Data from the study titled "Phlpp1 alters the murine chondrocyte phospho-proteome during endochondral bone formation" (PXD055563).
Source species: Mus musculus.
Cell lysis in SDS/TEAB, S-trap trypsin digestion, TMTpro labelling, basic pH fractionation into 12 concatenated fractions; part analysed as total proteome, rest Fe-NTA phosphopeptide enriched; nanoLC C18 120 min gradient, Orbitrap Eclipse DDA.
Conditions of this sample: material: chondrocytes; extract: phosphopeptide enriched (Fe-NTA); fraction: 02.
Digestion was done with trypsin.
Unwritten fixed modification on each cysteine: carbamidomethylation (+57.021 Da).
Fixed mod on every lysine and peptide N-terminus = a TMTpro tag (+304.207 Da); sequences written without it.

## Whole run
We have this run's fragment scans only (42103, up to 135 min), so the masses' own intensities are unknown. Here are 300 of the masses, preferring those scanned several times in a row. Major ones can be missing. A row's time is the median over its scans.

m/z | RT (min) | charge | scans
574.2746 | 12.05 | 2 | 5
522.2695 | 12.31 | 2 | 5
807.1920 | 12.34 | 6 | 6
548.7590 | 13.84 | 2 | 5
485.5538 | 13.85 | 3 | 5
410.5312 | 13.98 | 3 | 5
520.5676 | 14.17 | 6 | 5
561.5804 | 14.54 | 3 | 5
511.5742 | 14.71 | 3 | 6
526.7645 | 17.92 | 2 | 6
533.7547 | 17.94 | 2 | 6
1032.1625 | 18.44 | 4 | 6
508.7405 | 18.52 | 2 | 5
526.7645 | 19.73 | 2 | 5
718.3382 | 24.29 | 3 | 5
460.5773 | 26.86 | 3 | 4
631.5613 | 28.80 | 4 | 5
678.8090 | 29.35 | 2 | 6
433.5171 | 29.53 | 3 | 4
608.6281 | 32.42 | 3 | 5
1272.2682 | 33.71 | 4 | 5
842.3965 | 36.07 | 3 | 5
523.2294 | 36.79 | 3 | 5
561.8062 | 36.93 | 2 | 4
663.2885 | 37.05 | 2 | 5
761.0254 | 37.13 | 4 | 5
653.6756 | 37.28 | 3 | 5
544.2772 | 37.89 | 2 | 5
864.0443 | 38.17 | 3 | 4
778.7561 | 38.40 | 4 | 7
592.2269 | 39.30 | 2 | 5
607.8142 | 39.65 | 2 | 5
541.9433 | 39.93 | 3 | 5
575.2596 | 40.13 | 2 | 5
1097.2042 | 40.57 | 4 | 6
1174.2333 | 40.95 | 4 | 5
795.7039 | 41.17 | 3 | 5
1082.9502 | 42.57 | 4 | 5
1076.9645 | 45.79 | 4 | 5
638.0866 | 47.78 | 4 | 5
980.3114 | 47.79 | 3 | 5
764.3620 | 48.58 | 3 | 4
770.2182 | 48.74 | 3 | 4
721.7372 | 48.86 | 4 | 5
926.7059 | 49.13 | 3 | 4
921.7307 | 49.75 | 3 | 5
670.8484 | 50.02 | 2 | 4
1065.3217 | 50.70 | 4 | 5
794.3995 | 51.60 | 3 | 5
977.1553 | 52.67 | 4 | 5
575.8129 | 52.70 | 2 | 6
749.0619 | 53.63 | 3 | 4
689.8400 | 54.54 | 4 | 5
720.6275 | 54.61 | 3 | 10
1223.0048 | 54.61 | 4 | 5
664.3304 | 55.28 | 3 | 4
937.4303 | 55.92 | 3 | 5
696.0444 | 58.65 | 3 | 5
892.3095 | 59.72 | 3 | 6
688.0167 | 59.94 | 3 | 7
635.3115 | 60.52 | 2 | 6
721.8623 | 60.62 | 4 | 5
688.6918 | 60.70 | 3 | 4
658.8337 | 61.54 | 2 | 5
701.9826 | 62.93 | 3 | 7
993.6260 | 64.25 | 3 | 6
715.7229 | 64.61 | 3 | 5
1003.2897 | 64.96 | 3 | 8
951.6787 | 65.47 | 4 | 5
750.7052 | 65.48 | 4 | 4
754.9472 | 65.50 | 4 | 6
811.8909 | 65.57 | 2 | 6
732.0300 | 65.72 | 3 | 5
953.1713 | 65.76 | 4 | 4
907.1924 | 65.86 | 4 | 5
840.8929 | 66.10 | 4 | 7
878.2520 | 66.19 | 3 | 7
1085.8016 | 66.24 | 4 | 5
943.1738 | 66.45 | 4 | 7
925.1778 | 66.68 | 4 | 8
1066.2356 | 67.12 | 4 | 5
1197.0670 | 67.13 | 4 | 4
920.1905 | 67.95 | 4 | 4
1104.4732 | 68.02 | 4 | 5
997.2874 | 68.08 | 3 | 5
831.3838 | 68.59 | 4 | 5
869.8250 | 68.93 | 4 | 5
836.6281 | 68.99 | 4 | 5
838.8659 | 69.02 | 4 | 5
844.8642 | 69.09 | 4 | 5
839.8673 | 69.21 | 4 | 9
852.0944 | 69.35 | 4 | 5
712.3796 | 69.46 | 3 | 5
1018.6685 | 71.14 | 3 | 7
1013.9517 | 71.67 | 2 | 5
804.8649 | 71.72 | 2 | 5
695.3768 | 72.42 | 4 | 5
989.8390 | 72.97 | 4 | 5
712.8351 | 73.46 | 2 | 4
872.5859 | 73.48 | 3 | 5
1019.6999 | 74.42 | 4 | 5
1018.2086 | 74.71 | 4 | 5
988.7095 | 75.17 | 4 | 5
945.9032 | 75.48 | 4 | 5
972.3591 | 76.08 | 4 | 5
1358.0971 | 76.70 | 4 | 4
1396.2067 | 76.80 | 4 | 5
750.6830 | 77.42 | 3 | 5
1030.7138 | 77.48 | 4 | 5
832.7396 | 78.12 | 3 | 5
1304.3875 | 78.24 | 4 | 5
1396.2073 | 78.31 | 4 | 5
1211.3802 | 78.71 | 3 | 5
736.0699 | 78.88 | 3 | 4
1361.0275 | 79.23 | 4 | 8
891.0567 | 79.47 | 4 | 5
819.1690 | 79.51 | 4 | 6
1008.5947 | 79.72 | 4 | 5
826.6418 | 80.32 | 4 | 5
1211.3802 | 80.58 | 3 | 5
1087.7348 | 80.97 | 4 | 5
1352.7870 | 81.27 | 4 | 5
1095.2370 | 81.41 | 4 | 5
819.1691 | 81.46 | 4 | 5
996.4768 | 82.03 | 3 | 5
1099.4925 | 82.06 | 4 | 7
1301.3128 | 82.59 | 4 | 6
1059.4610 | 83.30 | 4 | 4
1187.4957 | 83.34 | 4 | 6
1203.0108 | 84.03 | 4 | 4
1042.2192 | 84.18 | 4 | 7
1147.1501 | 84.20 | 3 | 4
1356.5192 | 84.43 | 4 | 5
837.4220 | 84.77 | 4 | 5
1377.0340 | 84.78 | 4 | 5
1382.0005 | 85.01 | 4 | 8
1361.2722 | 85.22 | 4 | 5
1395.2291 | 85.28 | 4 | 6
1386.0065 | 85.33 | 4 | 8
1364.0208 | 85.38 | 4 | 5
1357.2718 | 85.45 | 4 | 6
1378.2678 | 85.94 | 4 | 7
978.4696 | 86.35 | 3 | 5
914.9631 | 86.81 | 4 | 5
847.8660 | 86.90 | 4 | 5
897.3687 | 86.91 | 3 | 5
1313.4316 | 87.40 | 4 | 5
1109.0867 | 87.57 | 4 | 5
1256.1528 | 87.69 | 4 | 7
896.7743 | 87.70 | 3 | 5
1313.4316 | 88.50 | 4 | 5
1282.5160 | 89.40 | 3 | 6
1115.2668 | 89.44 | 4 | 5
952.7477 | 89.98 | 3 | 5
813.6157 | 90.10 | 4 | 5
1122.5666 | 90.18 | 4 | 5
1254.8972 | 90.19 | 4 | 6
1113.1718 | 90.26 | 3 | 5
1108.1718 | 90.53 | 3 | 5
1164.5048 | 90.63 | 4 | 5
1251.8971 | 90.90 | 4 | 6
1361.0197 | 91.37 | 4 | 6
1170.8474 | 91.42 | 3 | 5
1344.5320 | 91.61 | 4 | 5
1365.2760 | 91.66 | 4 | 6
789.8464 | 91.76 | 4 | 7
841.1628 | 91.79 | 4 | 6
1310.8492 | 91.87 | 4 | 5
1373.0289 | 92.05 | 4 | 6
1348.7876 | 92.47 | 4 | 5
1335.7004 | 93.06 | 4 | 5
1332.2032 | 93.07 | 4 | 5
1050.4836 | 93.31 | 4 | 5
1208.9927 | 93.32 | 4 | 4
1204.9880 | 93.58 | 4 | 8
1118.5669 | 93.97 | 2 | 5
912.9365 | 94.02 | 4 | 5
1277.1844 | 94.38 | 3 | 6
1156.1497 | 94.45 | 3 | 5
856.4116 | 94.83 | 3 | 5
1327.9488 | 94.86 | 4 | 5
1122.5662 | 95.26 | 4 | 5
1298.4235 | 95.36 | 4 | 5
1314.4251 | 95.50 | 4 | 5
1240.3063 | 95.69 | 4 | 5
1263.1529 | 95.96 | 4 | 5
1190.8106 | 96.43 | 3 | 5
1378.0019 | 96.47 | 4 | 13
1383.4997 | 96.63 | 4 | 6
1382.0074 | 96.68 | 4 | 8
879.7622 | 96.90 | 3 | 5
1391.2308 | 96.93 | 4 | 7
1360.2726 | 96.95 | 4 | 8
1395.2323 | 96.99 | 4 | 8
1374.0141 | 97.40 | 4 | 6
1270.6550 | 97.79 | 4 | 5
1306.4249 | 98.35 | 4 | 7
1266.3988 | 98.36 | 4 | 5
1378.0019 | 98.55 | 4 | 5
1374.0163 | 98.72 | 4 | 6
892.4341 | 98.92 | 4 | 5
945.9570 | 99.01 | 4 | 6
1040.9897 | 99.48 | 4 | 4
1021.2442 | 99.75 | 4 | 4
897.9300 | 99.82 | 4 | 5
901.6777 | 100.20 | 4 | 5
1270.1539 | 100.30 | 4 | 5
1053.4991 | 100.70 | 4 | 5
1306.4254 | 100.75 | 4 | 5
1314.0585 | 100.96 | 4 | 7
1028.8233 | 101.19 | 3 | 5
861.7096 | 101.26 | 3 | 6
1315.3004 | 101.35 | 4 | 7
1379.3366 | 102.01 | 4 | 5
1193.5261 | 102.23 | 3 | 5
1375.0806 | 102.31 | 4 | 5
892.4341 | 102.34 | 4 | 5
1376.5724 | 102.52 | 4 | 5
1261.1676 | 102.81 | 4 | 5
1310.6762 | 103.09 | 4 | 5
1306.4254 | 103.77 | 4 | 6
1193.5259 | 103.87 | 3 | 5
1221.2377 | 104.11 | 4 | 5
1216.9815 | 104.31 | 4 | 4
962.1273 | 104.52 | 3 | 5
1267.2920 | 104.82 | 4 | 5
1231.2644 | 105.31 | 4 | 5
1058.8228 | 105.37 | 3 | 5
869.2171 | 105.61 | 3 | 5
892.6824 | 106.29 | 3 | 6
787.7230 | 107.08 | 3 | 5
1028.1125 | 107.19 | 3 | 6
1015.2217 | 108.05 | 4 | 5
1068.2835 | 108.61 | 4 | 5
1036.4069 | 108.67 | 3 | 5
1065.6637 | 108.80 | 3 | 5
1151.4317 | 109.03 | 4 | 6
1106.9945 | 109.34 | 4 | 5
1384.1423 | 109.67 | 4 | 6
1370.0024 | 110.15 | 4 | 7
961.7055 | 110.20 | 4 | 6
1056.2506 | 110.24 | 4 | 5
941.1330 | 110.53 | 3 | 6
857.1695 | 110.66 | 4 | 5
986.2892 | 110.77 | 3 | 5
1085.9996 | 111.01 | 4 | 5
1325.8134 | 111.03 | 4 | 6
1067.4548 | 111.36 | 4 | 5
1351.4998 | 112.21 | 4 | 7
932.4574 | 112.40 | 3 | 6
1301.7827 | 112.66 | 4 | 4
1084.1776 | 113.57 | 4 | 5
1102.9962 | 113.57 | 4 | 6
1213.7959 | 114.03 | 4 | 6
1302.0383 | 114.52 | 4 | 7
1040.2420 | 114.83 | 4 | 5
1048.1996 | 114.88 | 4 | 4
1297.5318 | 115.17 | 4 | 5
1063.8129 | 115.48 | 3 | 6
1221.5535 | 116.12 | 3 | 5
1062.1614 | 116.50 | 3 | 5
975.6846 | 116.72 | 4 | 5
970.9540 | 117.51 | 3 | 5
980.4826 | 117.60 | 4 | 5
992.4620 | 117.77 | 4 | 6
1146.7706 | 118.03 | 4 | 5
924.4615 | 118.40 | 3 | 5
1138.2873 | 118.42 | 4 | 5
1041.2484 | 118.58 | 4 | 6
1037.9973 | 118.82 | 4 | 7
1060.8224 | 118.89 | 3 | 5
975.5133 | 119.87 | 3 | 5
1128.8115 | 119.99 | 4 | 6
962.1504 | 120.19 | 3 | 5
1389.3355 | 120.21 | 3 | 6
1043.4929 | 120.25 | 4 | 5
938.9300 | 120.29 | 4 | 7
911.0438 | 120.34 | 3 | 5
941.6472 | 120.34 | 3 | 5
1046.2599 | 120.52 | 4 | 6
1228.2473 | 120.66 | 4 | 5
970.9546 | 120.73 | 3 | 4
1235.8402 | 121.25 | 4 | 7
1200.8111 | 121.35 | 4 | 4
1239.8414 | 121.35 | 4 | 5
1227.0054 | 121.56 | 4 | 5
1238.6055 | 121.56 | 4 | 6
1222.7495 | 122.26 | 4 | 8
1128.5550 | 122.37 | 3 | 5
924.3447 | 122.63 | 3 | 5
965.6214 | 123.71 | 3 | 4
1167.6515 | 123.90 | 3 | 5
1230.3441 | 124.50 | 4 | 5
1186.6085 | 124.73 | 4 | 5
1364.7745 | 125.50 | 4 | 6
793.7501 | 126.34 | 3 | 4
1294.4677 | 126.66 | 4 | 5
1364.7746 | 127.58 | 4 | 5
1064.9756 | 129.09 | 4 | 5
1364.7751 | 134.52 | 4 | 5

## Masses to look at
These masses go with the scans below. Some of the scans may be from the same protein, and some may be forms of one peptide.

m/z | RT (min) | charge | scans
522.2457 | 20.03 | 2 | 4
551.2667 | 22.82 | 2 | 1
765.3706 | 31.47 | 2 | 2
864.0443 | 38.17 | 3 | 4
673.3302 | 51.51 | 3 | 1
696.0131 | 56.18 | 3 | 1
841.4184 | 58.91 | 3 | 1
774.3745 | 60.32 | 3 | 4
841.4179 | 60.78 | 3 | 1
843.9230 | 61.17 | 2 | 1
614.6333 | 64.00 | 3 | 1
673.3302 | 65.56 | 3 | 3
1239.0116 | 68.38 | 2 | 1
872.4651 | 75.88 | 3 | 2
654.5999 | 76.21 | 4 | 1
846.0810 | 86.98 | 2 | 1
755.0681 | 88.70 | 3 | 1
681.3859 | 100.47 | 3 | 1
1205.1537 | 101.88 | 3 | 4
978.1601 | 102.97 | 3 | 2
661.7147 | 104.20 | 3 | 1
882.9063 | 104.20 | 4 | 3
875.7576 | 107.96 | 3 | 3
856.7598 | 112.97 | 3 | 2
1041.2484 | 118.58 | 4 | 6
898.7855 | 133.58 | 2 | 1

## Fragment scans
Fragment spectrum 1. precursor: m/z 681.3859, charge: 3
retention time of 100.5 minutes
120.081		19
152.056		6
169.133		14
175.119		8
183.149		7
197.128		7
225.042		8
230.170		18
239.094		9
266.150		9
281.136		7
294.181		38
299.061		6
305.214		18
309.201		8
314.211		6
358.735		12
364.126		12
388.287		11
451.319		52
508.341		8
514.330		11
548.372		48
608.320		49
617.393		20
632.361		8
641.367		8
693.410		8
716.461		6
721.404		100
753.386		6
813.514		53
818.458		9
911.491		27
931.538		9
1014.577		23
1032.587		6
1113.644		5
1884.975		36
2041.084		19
Matches:
  SSELPLTVPVS[+79.9663]PK (secure, 99%)
Annotation: 451.319 (y_1); 548.372 (y_2); 911.491 (y_5); 608.320 (b_3); 721.404 (b_4); 818.458 (b_5); 931.538 (b_6); 1032.587 (b_7); 617.393 (y_3-H3PO4); 309.201 (y_3-H3PO4++); 716.461 (y_4-H3PO4); 358.735 (y_4-H3PO4++); 813.514 (y_5-H3PO4); 1014.577 (b_7-H2O); 1113.644 (b_8-H2O); 693.410 (a_4); 169.133 (internal-VP-CO); 197.128 (internal-VP); 364.126 (internal-PVS[+79.9663]); 305.214 (tag ion)

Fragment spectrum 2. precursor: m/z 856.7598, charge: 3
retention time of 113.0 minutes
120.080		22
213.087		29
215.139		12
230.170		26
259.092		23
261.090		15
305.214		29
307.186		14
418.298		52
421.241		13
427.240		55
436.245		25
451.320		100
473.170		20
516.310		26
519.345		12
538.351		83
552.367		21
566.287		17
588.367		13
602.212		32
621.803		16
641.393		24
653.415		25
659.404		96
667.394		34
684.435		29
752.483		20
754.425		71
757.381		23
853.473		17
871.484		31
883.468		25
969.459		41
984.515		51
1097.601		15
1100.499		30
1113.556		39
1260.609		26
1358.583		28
Matches:
  ITS[+79.9663]APDMEEILTESESK (secure, 98%)
Annotation: 451.320 (y_1); 538.351 (y_2); 667.394 (y_3); 754.425 (y_4); 883.468 (y_5); 984.515 (y_6); 1097.601 (y_7); 418.298 (b_1); 519.345 (b_2); 757.381 (b_4); 969.459 (b_6); 1100.499 (b_7); 1358.583 (b_9); 588.367 (b_3-H3PO4); 659.404 (b_4-H3PO4); 871.484 (b_6-H3PO4); 1260.609 (b_9-H3PO4); 213.087 (internal-PD); 215.139 (internal-LT); 259.092 (internal-EE); 261.090 (internal-ME); 473.170 (internal-PDME); 602.212 (internal-PDMEE); 305.214 (tag ion)

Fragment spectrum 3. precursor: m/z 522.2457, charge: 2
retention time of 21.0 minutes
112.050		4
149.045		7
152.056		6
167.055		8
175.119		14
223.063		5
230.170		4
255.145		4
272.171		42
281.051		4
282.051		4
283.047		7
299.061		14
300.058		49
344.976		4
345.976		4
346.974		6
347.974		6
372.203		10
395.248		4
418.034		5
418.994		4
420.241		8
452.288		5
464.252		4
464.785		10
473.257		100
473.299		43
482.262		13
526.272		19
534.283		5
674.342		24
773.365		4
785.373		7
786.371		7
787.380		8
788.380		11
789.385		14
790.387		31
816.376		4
Matches:
  DGGAS[+79.9663]PR (probable, 95%)
Annotation: 175.119 (y_1); 272.171 (y_2); 420.241 (b_1); 534.283 (b_3); 255.145 (y_2-NH3); 526.272 (y_6-H3PO4); 674.342 (b_5-H3PO4); 473.257 (precursor-H3PO4++)

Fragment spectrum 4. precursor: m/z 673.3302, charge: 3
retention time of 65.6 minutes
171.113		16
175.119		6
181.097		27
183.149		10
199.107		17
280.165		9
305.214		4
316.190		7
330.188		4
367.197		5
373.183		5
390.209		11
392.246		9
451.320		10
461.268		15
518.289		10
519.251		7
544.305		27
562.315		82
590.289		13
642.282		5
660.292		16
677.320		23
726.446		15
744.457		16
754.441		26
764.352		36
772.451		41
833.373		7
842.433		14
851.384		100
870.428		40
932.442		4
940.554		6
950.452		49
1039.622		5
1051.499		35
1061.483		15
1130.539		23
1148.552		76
Matches:
  SS[+79.9663]TPLPTVSSSAENTR (favoured, 70%)
  SST[+79.9663]PLPTVSSSAENTR (outside chance, 20%)
  S[+79.9663]STPLPTVSSSAENTR (outside chance, 5%)
Annotation (top candidate): 175.119 (y_1); 390.209 (y_3); 519.251 (y_4); 590.289 (y_5); 677.320 (y_6); 764.352 (y_7); 851.384 (y_8); 950.452 (y_9); 1051.499 (y_10); 1148.552 (y_11); 392.246 (b_1); 660.292 (b_3); 870.428 (b_5); 373.183 (y_3-NH3); 833.373 (y_8-H2O); 932.442 (y_9-H2O); 1130.539 (y_11-H2O); 461.268 (b_2-H3PO4); 562.315 (b_3-H3PO4); 642.282 (b_3-H2O); 772.451 (b_5-H3PO4); 842.433 (a_5); 171.113 (internal-TP-CO); 181.097 (internal-TP-H2O); 199.107 (internal-TP); 305.214 (tag ion)

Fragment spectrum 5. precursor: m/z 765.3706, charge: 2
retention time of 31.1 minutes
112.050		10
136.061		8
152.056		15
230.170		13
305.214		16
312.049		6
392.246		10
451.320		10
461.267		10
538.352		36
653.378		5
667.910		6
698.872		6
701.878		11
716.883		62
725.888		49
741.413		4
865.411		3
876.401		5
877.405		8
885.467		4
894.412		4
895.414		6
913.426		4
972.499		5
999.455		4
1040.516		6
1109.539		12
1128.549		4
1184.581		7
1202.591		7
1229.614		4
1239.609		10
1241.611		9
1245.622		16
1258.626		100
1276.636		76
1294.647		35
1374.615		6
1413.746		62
Matches:
  SS[+79.9663]SGSSDSK (uncertain, 45%)
  SSS[+79.9663]GSSDSK (outside chance, 20%)
  SSSGS[+79.9663]SDSK (outside chance, 10%)
  SSSGSS[+79.9663]DSK (outside chance, 10%)
Annotation (top candidate): 451.320 (y_1); 538.352 (y_2); 653.378 (y_3); 392.246 (b_1); 1040.516 (y_8-H3PO4); 461.267 (b_2-H3PO4); 894.412 (b_7-H3PO4); 305.214 (tag ion)

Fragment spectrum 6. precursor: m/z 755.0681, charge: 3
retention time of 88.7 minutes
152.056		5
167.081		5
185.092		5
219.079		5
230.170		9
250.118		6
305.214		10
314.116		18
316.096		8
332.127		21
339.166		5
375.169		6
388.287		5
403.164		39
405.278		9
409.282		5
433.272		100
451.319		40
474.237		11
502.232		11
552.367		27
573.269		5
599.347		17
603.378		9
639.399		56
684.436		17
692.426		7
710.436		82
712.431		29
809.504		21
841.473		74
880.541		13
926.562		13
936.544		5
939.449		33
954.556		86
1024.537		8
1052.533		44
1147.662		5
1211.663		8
Matches:
  QPS[+79.9663]IELPSM[+15.9949]AVASTK (secure, 99%)
Annotation: 451.319 (y_1); 552.367 (y_2); 639.399 (y_3); 710.436 (y_4); 809.504 (y_5); 880.541 (y_6); 1211.663 (y_9); 433.272 (b_1); 939.449 (b_5); 1052.533 (b_6); 692.426 (y_4-H2O); 1147.662 (y_9-CH4SO); 599.347 (b_3-H3PO4); 712.431 (b_4-H3PO4); 841.473 (b_5-H3PO4); 954.556 (b_6-H3PO4); 405.278 (a_1); 1024.537 (a_6); 167.081 (internal-PS-H2O); 185.092 (internal-PS); 219.079 (internal-M[+15.9949]A); 314.116 (internal-PSM[+15.9949]-H2O); 332.127 (internal-PSM[+15.9949]); 403.164 (internal-PSM[+15.9949]A); 502.232 (internal-PSM[+15.9949]AV); 573.269 (internal-PSM[+15.9949]AVA); 305.214 (tag ion)

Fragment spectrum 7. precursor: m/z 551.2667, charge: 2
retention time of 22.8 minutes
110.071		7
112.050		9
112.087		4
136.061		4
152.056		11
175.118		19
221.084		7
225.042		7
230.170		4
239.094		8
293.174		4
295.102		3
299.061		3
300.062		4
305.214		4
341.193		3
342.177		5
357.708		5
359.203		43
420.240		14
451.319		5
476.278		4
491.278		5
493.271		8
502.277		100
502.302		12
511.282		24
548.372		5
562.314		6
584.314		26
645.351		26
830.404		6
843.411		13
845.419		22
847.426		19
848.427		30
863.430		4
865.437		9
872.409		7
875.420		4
Matches:
  DAAT[+79.9663]PSR (secure, 98%)
Annotation: 175.118 (y_1); 359.203 (y_3); 420.240 (b_1); 491.278 (b_2); 562.314 (b_3); 341.193 (y_3-H2O); 342.177 (y_3-NH3); 584.314 (y_6-H3PO4); 645.351 (b_4-H3PO4); 502.277 (precursor-H3PO4++); 112.087 (Imm-R-NH3); 305.214 (tag ion)

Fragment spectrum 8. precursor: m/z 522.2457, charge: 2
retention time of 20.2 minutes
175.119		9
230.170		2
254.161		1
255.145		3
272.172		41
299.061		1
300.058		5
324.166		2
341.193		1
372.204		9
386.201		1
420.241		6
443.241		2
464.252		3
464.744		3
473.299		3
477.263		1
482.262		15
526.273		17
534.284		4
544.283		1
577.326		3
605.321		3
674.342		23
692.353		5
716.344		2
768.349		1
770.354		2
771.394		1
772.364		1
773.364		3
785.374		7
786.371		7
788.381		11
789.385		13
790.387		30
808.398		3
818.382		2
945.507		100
The same precursor as scan 3. The peaks in common include that scan's b_1, b_3, y_1 and y_2.
Matches:
  DGGAS[+79.9663]PR (secure, 99%)
Annotation: 175.119 (y_1); 272.172 (y_2); 420.241 (b_1); 477.263 (b_2); 534.284 (b_3); 605.321 (b_4); 254.161 (y_2-H2O); 255.145 (y_2-NH3); 341.193 (y_3-H3PO4); 526.273 (y_6-H3PO4); 674.342 (b_5-H3PO4); 771.394 (b_6-H3PO4); 577.326 (a_4)

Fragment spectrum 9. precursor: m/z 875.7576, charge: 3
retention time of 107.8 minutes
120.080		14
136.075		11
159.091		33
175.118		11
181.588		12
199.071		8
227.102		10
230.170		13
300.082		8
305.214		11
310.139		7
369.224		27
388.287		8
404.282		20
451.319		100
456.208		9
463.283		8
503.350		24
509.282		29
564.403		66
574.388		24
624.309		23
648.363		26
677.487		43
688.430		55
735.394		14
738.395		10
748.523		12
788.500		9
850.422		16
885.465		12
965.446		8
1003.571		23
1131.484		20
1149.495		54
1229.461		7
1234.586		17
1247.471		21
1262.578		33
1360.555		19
Matches:
  GTGQSDDS[+79.9663]DIWDDTALIK (secure, 99%)
Annotation: 451.319 (y_1); 564.403 (y_2); 677.487 (y_3); 748.523 (y_4); 463.283 (b_2); 648.363 (b_4); 735.394 (b_5); 850.422 (b_6); 965.446 (b_7); 1247.471 (b_9); 1360.555 (b_10); 1149.495 (b_9-H3PO4); 1229.461 (b_9-H2O); 1262.578 (b_10-H3PO4); 159.091 (Imm-W); 305.214 (tag ion)

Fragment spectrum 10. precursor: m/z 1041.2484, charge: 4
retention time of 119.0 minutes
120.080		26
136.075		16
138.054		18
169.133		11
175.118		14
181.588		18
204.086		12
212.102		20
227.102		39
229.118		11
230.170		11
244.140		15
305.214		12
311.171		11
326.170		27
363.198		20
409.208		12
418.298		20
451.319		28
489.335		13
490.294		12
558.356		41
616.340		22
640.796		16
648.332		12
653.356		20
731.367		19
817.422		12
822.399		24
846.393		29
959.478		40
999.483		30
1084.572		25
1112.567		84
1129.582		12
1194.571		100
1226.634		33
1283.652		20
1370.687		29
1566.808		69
Matches:
  GQYYGGS[+79.9663]LPNVNQIGSSSVDLAFQTPFQSSGLDTSR (favoured, 65%)
  GQYYGGSLPNVNQIGSSSVDLAFQT[+79.9663]PFQSSGLDTSR (outside chance, 10%)
Annotation (top candidate): 175.118 (y_1); 363.198 (y_3); 648.332 (y_6); 822.399 (y_8); 1194.571 (y_11); 490.294 (b_2); 653.356 (b_3); 244.140 (y_2-H2O); 999.483 (b_7-H3PO4); 1112.567 (b_8-H3PO4); 311.171 (internal-PNV); 120.080 (Imm-F); 136.075 (Imm-Y); 305.214 (tag ion)

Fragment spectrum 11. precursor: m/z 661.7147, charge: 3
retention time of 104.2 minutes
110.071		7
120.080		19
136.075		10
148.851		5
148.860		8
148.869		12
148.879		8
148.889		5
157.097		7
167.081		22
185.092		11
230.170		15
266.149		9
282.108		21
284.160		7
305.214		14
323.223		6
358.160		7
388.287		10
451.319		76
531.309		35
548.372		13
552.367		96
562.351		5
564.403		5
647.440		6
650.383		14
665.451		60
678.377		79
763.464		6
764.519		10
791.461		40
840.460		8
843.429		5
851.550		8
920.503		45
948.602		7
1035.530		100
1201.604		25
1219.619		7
Matches:
  PEFLEDPSVLTK (secure, 99%)
Annotation: 451.319 (y_1); 552.367 (y_2); 665.451 (y_3); 764.519 (y_4); 851.550 (y_5); 948.602 (y_6); 531.309 (b_2); 678.377 (b_3); 791.461 (b_4); 920.503 (b_5); 1035.530 (b_6); 1219.619 (b_8); 647.440 (y_3-H2O); 1201.604 (b_8-H2O); 650.383 (a_3); 763.464 (a_4); 157.097 (internal-PS-CO); 167.081 (internal-PS-H2O); 185.092 (internal-PS); 266.149 (internal-PSV-H2O); 284.160 (internal-PSV); 358.160 (internal-LED); 120.080 (Imm-F); 305.214 (tag ion)

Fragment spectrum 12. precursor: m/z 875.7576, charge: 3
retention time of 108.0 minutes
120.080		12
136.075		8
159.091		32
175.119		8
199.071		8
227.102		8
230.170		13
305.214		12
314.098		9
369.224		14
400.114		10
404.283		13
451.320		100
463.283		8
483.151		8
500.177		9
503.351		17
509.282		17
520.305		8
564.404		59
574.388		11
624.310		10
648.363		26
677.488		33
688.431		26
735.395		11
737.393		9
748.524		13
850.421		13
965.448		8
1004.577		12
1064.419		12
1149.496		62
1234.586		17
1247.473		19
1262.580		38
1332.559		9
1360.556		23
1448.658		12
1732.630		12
The same precursor as scan 9 and at about the same time. Recurring here: that scan's b_6, b_7, b_9, b_10, y_1, y_2, y_3 and y_4.
Matches:
  GTGQSDDS[+79.9663]DIWDDTALIK (secure, 99%)
Annotation: 451.320 (y_1); 564.404 (y_2); 677.488 (y_3); 748.524 (y_4); 463.283 (b_2); 520.305 (b_3); 648.363 (b_4); 735.395 (b_5); 850.421 (b_6); 965.448 (b_7); 1247.473 (b_9); 1360.556 (b_10); 1149.496 (b_9-H3PO4); 1262.580 (b_10-H3PO4); 1448.658 (b_11-H3PO4); 1332.559 (a_10); 159.091 (Imm-W); 305.214 (tag ion)

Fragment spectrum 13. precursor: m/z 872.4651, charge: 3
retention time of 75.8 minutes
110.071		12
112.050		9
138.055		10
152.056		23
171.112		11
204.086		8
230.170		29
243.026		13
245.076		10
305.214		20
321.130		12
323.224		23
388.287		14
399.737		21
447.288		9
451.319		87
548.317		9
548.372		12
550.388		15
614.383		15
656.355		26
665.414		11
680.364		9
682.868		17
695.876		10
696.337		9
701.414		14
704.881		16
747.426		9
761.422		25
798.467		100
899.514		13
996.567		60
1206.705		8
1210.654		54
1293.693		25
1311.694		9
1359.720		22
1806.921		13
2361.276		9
Matches:
  S[+79.9663]KSSDDTPLPTPSYK (uncertain, 50%)
  SKS[+79.9663]SDDTPLPTPSYK (uncertain, 45%)
Annotation (top candidate): 451.319 (y_1); 614.383 (y_2); 701.414 (y_3); 798.467 (y_4); 399.737 (y_4++); 899.514 (y_5); 996.567 (y_6); 1206.705 (y_8); 447.288 (b_3-H3PO4++); 548.317 (b_5-H3PO4++); 1210.654 (b_6-H3PO4); 1311.694 (b_7-H3PO4); 656.355 (b_7-H3PO4++); 696.337 (b_7-H2O++); 704.881 (b_8-H3PO4++); 761.422 (b_9-H3PO4++); 305.214 (tag ion)

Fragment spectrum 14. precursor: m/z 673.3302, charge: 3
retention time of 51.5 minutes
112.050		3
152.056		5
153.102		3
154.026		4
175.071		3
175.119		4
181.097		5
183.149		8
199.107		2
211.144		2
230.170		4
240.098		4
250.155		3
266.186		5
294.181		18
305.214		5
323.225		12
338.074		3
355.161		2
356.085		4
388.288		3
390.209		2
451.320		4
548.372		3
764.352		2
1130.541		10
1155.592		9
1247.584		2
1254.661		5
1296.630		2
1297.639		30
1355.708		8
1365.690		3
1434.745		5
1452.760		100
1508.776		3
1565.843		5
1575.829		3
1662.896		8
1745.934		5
Matches:
  SSTPLPTVS[+79.9663]SSAENTR (uncertain, 50%)
  SSTPLPT[+79.9663]VSSSAENTR (outside chance, 15%)
  SST[+79.9663]PLPTVSSSAENTR (outside chance, 15%)
Annotation (top candidate): 175.119 (y_1); 390.209 (y_3); 764.352 (y_7); 1130.541 (y_11-H3PO4); 305.214 (tag ion)

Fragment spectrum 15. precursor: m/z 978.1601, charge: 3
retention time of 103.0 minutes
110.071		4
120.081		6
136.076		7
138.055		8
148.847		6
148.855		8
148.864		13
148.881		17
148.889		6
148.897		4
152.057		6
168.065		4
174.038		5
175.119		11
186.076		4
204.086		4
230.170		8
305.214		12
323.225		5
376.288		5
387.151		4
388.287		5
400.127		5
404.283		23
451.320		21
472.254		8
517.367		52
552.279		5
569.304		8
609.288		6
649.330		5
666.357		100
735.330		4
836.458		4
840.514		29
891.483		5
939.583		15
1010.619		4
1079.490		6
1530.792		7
Matches:
  VLPPEVADGSVVDDGVY[+79.9663]AVPPPAER (probable, 85%)
Annotation: 175.119 (y_1); 472.254 (y_4); 569.304 (y_5); 666.357 (y_6); 836.458 (y_8); 1079.490 (y_9); 404.283 (b_1); 517.367 (b_2); 840.514 (b_5); 939.583 (b_6); 1010.619 (b_7); 552.279 (y_5-NH3); 649.330 (y_6-NH3); 609.288 (y_11-H2O++); 376.288 (a_1); 387.151 (internal-VDDG); 400.127 (internal-GVY[+79.9663]); 136.076 (Imm-Y); 305.214 (tag ion)

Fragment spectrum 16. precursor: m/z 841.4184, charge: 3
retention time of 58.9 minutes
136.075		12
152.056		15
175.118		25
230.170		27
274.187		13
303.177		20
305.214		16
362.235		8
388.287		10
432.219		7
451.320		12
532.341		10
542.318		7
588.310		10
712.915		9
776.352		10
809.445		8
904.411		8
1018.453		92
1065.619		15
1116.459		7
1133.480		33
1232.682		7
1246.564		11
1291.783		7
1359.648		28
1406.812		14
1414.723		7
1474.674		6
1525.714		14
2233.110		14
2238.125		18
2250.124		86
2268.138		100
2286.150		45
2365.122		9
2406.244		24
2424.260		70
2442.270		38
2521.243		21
Matches:
  GS[+79.9663]SKDLLDNQSQEEQR (uncertain, 60%)
  GSS[+79.9663]KDLLDNQSQEEQR (uncertain, 40%)
Annotation (top candidate): 175.118 (y_1); 303.177 (y_2); 432.219 (y_3); 776.352 (y_6); 904.411 (y_7); 1018.453 (y_8); 1133.480 (y_9); 1246.564 (y_10); 1359.648 (y_11); 1474.674 (y_12); 362.235 (b_1); 1116.459 (y_9-NH3); 1065.619 (b_5-H3PO4); 1291.783 (b_7-H3PO4); 1406.812 (b_8-H3PO4); 305.214 (tag ion)

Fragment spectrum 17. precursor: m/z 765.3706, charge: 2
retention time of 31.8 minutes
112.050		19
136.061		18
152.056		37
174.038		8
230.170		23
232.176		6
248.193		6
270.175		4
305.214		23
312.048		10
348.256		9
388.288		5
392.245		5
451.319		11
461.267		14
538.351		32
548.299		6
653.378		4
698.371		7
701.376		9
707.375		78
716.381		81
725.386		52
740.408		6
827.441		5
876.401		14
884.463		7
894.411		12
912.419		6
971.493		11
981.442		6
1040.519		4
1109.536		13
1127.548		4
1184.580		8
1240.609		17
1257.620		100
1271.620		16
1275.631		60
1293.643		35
Matches:
  SS[+79.9663]SGSSDSK (probable, 95%)
Annotation: 451.319 (y_1); 538.351 (y_2); 653.378 (y_3); 740.408 (y_4); 827.441 (y_5); 884.463 (y_6); 971.493 (y_7); 392.245 (b_1); 1040.519 (y_8-H3PO4); 461.267 (b_2-H3PO4); 548.299 (b_3-H3PO4); 894.411 (b_7-H3PO4); 981.442 (b_8-H3PO4); 716.381 (precursor-H3PO4++); 305.214 (tag ion)

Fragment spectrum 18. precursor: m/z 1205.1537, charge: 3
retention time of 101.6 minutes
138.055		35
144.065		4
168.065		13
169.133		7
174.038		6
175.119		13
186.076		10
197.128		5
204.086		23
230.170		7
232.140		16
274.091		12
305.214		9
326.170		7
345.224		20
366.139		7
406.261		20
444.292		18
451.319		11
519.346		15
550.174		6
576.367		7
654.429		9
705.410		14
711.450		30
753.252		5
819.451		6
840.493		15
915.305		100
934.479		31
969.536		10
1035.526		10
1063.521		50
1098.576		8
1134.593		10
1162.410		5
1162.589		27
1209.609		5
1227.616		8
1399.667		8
Matches: not identified

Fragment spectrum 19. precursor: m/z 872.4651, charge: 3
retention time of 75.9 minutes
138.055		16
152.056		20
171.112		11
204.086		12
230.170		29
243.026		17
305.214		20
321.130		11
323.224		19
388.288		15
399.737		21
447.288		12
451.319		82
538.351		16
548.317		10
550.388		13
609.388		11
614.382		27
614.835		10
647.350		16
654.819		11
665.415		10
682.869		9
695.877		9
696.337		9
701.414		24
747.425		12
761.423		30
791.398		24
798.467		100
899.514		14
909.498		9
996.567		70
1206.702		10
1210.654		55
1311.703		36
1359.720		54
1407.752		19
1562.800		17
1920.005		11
Matches:
  SKS[+79.9663]SDDTPLPTPSYK (uncertain, 50%)
  S[+79.9663]KSSDDTPLPTPSYK (uncertain, 45%)
Annotation (top candidate): 451.319 (y_1); 614.382 (y_2); 701.414 (y_3); 798.467 (y_4); 399.737 (y_4++); 899.514 (y_5); 996.567 (y_6); 1206.702 (y_8); 654.819 (b_6++); 447.288 (b_3-H3PO4++); 548.317 (b_5-H3PO4++); 1210.654 (b_6-H3PO4); 1311.703 (b_7-H3PO4); 696.337 (b_7-H2O++); 761.423 (b_9-H3PO4++); 305.214 (tag ion)

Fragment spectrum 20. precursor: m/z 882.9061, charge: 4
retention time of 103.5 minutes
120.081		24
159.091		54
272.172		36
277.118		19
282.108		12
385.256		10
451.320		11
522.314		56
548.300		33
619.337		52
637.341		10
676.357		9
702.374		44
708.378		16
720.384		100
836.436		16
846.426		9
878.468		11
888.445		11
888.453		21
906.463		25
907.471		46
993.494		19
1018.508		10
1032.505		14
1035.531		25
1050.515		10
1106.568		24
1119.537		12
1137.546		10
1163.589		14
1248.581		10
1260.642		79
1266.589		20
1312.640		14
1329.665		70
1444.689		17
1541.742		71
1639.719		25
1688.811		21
Matches:
  GGEATWSGSEFEISFPDS[+79.9663]PGAQAQADHLPR (secure, 99%)
Annotation: 272.172 (y_2); 385.256 (y_3); 522.314 (y_4); 637.341 (y_5); 708.378 (y_6); 836.436 (y_7); 907.471 (y_8); 1035.531 (y_9); 1106.568 (y_10); 1163.589 (y_11); 1260.642 (y_12); 1639.719 (y_15); 548.300 (b_3); 619.337 (b_4); 720.384 (b_5); 906.463 (b_6); 993.494 (b_7); 1050.515 (b_8); 1137.546 (b_9); 1266.589 (b_10); 1018.508 (y_9-NH3); 1329.665 (y_13-H3PO4); 1444.689 (y_14-H3PO4); 1541.742 (y_15-H3PO4); 1688.811 (y_16-H3PO4); 702.374 (b_5-H2O); 888.453 (b_6-H2O); 1032.505 (b_8-H2O); 1119.537 (b_9-H2O); 1248.581 (b_10-H2O); 878.468 (a_6); 277.118 (internal-EF); 120.081 (Imm-F); 159.091 (Imm-W)

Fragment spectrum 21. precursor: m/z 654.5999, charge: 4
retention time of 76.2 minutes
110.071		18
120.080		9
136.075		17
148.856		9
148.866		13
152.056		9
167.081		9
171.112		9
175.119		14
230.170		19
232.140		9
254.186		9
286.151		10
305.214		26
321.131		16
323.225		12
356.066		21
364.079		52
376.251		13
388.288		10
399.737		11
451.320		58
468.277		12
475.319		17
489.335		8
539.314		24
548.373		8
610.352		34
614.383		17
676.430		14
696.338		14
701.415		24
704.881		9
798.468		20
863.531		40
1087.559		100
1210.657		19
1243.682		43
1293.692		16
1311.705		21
Matches:
  SKSS[+79.9663]DDTPLPTPSYK (outside chance, 35%)
  SKS[+79.9663]SDDTPLPTPSYK (outside chance, 25%)
  SKSSDDT[+79.9663]PLPTPSYK (outside chance, 25%)
  S[+79.9663]KSSDDTPLPTPSYK (outside chance, 10%)
Annotation (top candidate): 451.320 (y_1); 614.383 (y_2); 701.415 (y_3); 798.468 (y_4); 399.737 (y_4++); 1210.657 (b_6-H3PO4); 1311.705 (b_7-H3PO4); 696.338 (b_7-H2O++); 704.881 (b_8-H3PO4++); 136.075 (Imm-Y); 305.214 (tag ion)

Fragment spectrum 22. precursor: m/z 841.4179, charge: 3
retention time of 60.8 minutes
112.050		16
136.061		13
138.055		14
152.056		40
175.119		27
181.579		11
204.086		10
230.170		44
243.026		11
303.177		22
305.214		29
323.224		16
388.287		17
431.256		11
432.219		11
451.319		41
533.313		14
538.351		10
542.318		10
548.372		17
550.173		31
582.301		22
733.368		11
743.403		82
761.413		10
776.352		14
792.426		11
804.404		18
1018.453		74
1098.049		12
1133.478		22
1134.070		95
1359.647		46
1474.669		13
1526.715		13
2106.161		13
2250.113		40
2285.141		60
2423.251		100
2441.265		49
Matches:
  GS[+79.9663]SKDLLDNQSQEEQR (probable, 85%)
  GSS[+79.9663]KDLLDNQSQEEQR (outside chance, 15%)
Annotation (top candidate): 175.119 (y_1); 303.177 (y_2); 432.219 (y_3); 776.352 (y_6); 1018.453 (y_8); 1133.478 (y_9); 1359.647 (y_11); 1474.669 (y_12); 582.301 (b_5++); 431.256 (b_2-H3PO4); 533.313 (b_5-H3PO4++); 305.214 (tag ion)

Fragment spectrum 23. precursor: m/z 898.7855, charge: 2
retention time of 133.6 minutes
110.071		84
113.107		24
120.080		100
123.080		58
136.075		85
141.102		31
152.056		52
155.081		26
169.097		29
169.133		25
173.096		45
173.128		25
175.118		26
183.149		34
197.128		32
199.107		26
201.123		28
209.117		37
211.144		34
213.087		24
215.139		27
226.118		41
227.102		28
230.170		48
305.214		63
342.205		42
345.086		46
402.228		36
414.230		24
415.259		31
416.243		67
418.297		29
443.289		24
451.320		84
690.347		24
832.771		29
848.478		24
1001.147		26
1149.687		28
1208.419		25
Matches: no reliable match

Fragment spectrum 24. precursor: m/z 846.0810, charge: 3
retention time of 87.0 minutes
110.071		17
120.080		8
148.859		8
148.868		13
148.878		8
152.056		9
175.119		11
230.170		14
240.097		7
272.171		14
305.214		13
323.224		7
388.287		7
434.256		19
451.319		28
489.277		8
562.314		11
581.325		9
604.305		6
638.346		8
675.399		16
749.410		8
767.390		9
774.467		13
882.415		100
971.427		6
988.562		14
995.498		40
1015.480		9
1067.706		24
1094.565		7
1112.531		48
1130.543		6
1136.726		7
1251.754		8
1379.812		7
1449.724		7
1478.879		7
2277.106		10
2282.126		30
Matches:
  EQIVVDLS[+79.9663]HPGVSADDQVSR with an M+1 precursor (probable, 90%)
Annotation: 175.119 (y_1); 489.277 (y_4); 604.305 (y_5); 1130.543 (y_11); 434.256 (b_1); 562.314 (b_2); 675.399 (b_3); 774.467 (b_4); 988.562 (b_6); 1015.480 (y_10-H2O); 1112.531 (y_11-H2O); 110.071 (Imm-H); 305.214 (tag ion)

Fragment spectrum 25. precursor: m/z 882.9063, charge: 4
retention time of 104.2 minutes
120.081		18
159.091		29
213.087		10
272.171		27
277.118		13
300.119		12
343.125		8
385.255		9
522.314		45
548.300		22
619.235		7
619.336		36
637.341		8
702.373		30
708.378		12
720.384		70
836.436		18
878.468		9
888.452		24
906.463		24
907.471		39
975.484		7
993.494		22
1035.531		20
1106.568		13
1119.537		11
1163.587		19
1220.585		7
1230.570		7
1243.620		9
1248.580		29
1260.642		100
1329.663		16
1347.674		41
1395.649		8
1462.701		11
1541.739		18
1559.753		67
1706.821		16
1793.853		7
The same precursor as scan 20. A modification may sit on another residue here, which would move the fragments between the two sites. The peaks in common include that scan's y_5, y_6, y_7, y_8, y_9, y_10, y_11 and y_12.
Matches:
  GGEATWSGS[+79.9663]EFEISFPDSPGAQAQADHLPR (probable, 95%)
Annotation: 272.171 (y_2); 385.255 (y_3); 522.314 (y_4); 637.341 (y_5); 708.378 (y_6); 836.436 (y_7); 907.471 (y_8); 1035.531 (y_9); 1106.568 (y_10); 1163.587 (y_11); 1260.642 (y_12); 1347.674 (y_13); 1462.701 (y_14); 1559.753 (y_15); 1706.821 (y_16); 1793.853 (y_17); 548.300 (b_3); 619.336 (b_4); 720.384 (b_5); 906.463 (b_6); 993.494 (b_7); 1243.620 (y_12-NH3); 1329.663 (y_13-H2O); 1541.739 (y_15-H2O); 702.373 (b_5-H2O); 888.452 (b_6-H2O); 975.484 (b_7-H2O); 1119.537 (b_9-H3PO4); 1248.580 (b_10-H3PO4); 1395.649 (b_11-H3PO4); 878.468 (a_6); 213.087 (internal-PD); 277.118 (internal-EF); 300.119 (internal-PDS); 120.081 (Imm-F); 159.091 (Imm-W)

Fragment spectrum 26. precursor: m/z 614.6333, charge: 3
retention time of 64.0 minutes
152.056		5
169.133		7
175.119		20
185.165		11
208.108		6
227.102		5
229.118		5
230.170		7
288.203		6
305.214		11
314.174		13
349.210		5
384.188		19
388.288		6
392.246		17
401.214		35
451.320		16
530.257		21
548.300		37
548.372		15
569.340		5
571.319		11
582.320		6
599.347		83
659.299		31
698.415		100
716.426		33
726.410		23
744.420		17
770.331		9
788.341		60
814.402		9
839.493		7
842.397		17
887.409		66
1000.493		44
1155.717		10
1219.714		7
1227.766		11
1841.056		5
Matches:
  SSS[+79.9663]PVLVEEEPER (favoured, 80%)
  SS[+79.9663]SPVLVEEEPER (outside chance, 20%)
Annotation (top candidate): 175.119 (y_1); 401.214 (y_3); 530.257 (y_4); 659.299 (y_5); 788.341 (y_6); 887.409 (y_7); 1000.493 (y_8); 392.246 (b_1); 842.397 (b_5); 384.188 (y_3-NH3); 770.331 (y_6-H2O); 548.300 (b_3-H3PO4); 744.420 (b_5-H3PO4); 814.402 (a_5); 227.102 (internal-EP); 229.118 (internal-VE); 305.214 (tag ion)

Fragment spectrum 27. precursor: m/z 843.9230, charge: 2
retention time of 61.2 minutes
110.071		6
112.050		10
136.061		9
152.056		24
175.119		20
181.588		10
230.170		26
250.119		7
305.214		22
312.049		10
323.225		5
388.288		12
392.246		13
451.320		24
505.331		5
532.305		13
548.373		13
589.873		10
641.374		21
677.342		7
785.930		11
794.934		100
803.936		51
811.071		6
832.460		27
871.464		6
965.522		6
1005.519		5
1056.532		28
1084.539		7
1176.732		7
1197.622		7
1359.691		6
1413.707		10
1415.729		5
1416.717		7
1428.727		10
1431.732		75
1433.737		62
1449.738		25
Matches:
  SLSGS[+79.9663]TEGPAAAVR (uncertain, 60%)
  SLS[+79.9663]GSTEGPAAAVR (outside chance, 30%)
Annotation (top candidate): 175.119 (y_1); 641.374 (y_7); 871.464 (y_9); 392.246 (b_1); 505.331 (b_2); 1084.539 (y_12-H3PO4); 1197.622 (y_13-H3PO4); 1005.519 (b_8-H3PO4); 794.934 (precursor-H3PO4++); 305.214 (tag ion)

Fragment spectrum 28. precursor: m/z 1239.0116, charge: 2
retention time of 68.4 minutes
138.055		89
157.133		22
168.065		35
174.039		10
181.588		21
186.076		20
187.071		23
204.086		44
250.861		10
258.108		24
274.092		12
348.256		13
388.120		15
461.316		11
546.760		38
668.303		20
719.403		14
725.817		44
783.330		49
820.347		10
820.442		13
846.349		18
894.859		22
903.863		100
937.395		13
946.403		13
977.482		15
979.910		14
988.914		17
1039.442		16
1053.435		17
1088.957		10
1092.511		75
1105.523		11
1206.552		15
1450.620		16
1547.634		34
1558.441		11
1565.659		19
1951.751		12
Matches:
  REEEEDNEDDGS[+79.9663]DLGEALA (secure, 99%)
Annotation: 461.316 (b_1); 719.403 (b_3); 977.482 (b_5); 1092.511 (b_6); 1206.552 (b_7); 1450.620 (b_9); 725.817 (b_9++); 1565.659 (b_10); 783.330 (b_10++); 1547.634 (b_10-H2O); 846.349 (b_12-H3PO4++); 903.863 (b_13-H3PO4++); 988.914 (b_15-H3PO4++); 1053.435 (b_16-H3PO4++); 1088.957 (b_17-H3PO4++); 187.071 (internal-GE); 258.108 (internal-GEA)

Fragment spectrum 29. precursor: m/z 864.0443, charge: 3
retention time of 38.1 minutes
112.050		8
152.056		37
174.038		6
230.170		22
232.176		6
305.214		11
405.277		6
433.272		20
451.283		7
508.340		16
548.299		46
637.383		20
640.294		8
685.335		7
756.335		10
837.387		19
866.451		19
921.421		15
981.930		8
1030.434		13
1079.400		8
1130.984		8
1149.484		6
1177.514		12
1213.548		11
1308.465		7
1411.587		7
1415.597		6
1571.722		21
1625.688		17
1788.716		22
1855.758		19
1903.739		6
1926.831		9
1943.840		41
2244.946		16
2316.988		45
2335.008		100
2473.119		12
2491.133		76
Matches:
  QN[+0.9840]GSNDS[+79.9663]DRYSDNDEGK (favoured, 70%)
Annotation: 508.340 (y_2); 637.383 (y_3); 866.451 (y_5); 433.272 (b_1); 548.299 (b_2); 921.421 (b_6); 685.335 (y_9-H2O++); 1571.722 (y_11-H3PO4); 1030.434 (y_16-H3PO4++); 756.335 (b_11-H3PO4++); 1855.758 (b_14-H3PO4); 405.277 (a_1); 305.214 (tag ion)

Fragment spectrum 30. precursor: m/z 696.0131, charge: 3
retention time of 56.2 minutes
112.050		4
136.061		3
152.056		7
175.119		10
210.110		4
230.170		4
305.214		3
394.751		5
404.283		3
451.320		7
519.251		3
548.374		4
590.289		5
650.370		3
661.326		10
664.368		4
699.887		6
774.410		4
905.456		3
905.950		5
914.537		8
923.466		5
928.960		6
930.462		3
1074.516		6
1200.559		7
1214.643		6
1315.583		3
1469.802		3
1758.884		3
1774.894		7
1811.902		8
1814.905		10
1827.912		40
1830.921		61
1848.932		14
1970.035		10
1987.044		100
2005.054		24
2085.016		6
Matches:
  VLRDGS[+79.9663]GENLAASQER (secure, 99%)
Annotation: 175.119 (y_1); 519.251 (y_4); 590.289 (y_5); 661.326 (y_6); 774.410 (y_7); 1074.516 (y_10); 404.283 (b_1); 394.751 (b_4++); 1200.559 (y_12-H3PO4); 1315.583 (y_13-H3PO4); 914.537 (b_6-H3PO4); 1214.643 (b_9-H3PO4); 664.368 (b_10-H3PO4++); 699.887 (b_11-H3PO4++); 1469.802 (b_12-H3PO4); 305.214 (tag ion)

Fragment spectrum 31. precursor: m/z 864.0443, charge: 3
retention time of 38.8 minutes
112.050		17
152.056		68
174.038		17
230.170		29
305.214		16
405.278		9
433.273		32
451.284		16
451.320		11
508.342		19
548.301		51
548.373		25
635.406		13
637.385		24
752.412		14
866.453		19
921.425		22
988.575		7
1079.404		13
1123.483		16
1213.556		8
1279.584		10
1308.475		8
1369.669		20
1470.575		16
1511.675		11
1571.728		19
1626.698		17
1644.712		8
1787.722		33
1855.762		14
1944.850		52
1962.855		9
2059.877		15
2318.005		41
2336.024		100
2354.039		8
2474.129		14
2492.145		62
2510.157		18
Matches:
  QN[+0.9840]GS[+79.9663]NDSDRYSDNDEGK (probable, 85%)
Annotation: 451.320 (y_1); 508.342 (y_2); 637.385 (y_3); 752.412 (y_4); 866.453 (y_5); 433.273 (b_1); 548.301 (b_2); 1213.556 (y_8-H2O); 1369.669 (y_9-H2O); 1571.728 (y_11-H2O); 1944.850 (y_15-H3PO4); 2059.877 (y_16-H3PO4); 1511.675 (b_11-H3PO4); 1626.698 (b_12-H3PO4); 1855.762 (b_14-H3PO4); 405.278 (a_1); 305.214 (tag ion)

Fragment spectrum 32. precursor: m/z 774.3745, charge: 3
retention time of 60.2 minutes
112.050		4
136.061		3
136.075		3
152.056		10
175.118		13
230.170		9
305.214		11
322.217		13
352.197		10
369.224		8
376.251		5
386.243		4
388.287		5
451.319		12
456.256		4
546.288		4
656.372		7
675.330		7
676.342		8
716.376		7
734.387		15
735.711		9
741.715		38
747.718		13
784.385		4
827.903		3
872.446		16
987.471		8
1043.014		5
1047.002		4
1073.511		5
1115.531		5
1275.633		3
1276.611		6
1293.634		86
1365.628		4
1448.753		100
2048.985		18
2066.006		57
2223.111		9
Matches:
  RLS[+79.9663]QSSYQDSESLSPPR (secure, 98%)
Annotation: 175.118 (y_1); 369.224 (y_3); 456.256 (y_4); 656.372 (y_6); 872.446 (y_8); 987.471 (y_9); 1115.531 (y_10); 1365.628 (y_12); 352.197 (y_3-NH3); 322.217 (b_3-H3PO4++); 386.243 (b_4-H3PO4++); 784.385 (b_11-H3PO4++); 827.903 (b_12-H3PO4++); 741.715 (precursor-H3PO4+++); 136.075 (Imm-Y); 305.214 (tag ion)

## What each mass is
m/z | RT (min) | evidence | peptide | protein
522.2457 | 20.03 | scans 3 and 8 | DGGAS[+79.9663]PR | Slbp
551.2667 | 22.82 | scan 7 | DAAT[+79.9663]PSR | Dhx38
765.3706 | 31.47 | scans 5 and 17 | SS[+79.9663]SGSSDSK | Slbp
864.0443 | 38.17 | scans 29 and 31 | QN[+0.9840]GS[+79.9663]NDSDRYSDNDEGK | Tmpo
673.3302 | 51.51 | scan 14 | SSTPLPTVS[+79.9663]SSAENTR (only a guess) | Tmpo, if the peptide is right
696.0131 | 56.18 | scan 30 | VLRDGS[+79.9663]GENLAASQER | Bltp3a
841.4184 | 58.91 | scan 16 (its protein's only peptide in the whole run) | GS[+79.9663]SKDLLDNQSQEEQR (site uncertain) | Eif4g3 (rests on one peptide)
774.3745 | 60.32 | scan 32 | RLS[+79.9663]QSSYQDSESLSPPR | Tmpo
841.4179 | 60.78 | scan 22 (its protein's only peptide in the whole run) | GS[+79.9663]SKDLLDNQSQEEQR (site uncertain) | Eif4g3 (rests on one peptide)
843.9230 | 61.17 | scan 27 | SLSGS[+79.9663]TEGPAAAVR (site uncertain) | Bltp3a
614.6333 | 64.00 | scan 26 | SSS[+79.9663]PVLVEEEPER (site uncertain) | Phactr4
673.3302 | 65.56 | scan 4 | SS[+79.9663]TPLPTVSSSAENTR (site uncertain) | Tmpo
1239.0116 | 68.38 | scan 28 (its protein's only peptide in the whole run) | REEEEDNEDDGS[+79.9663]DLGEALA | Chrac1 (rests on one peptide)
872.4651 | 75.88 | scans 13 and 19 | SKS[+79.9663]SDDTPLPTPSYK (site uncertain) | Dhx38
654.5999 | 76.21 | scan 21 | SKSS[+79.9663]DDTPLPTPSYK (site uncertain) | Dhx38
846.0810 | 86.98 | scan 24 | EQIVVDLS[+79.9663]HPGVSADDQVSR with an M+1 precursor | -
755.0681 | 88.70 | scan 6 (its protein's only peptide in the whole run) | QPS[+79.9663]IELPSM[+15.9949]AVASTK | Lsp1 (rests on one peptide)
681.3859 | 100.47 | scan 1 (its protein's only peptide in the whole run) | SSELPLTVPVS[+79.9663]PK | Tpx2 (rests on one peptide)
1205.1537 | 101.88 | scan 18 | not assigned | -
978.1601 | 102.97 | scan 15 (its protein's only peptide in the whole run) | VLPPEVADGSVVDDGVY[+79.9663]AVPPPAER | Bcar1 (rests on one peptide)
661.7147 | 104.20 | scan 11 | PEFLEDPSVLTK | Tmpo
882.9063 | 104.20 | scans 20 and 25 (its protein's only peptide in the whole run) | GGEATWSGSEFEISFPDS[+79.9663]PGAQAQADHLPR | Gorasp1 (rests on one peptide)
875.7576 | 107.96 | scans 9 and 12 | GTGQSDDS[+79.9663]DIWDDTALIK | Smn1
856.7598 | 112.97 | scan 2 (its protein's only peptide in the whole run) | ITS[+79.9663]APDMEEILTESESK | Tsnax (rests on one peptide)
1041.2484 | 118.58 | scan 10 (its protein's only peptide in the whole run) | GQYYGGS[+79.9663]LPNVNQIGSSSVDLAFQTPFQSSGLDTSR (uncertain) | Crtc1, if the peptide is right (rests on one peptide)
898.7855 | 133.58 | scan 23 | not assigned | -

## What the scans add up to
- Scans 3, 5, 8 and 17: 2 peptides of Histone RNA hairpin-binding protein (Slbp, P97440). These scans cover residues 16-22 and 110-118 of its 275 residues.
- Scans 4, 11, 31 and 32: 4 peptides of Lamina-associated polypeptide 2, isoforms alpha/zeta (Tmpo, Q61033). These scans cover residues 2-13, 157-189 and 409-425 of its 693 residues. Scans 14 and 29 may belong here too.
- Scans 7, 13, 19 and 21: 2 peptides of Pre-mRNA-splicing factor ATP-dependent RNA helicase PRP16 (Dhx38, Q80X98). These scans cover residues 207-213 and 260-274 of its 1228 residues.
- Scans 27 and 30: 2 peptides of MKIAA4127 protein (Bltp3a, Q570Z6). These scans cover residues 855-868 and 1005-1020 of its 1510 residues.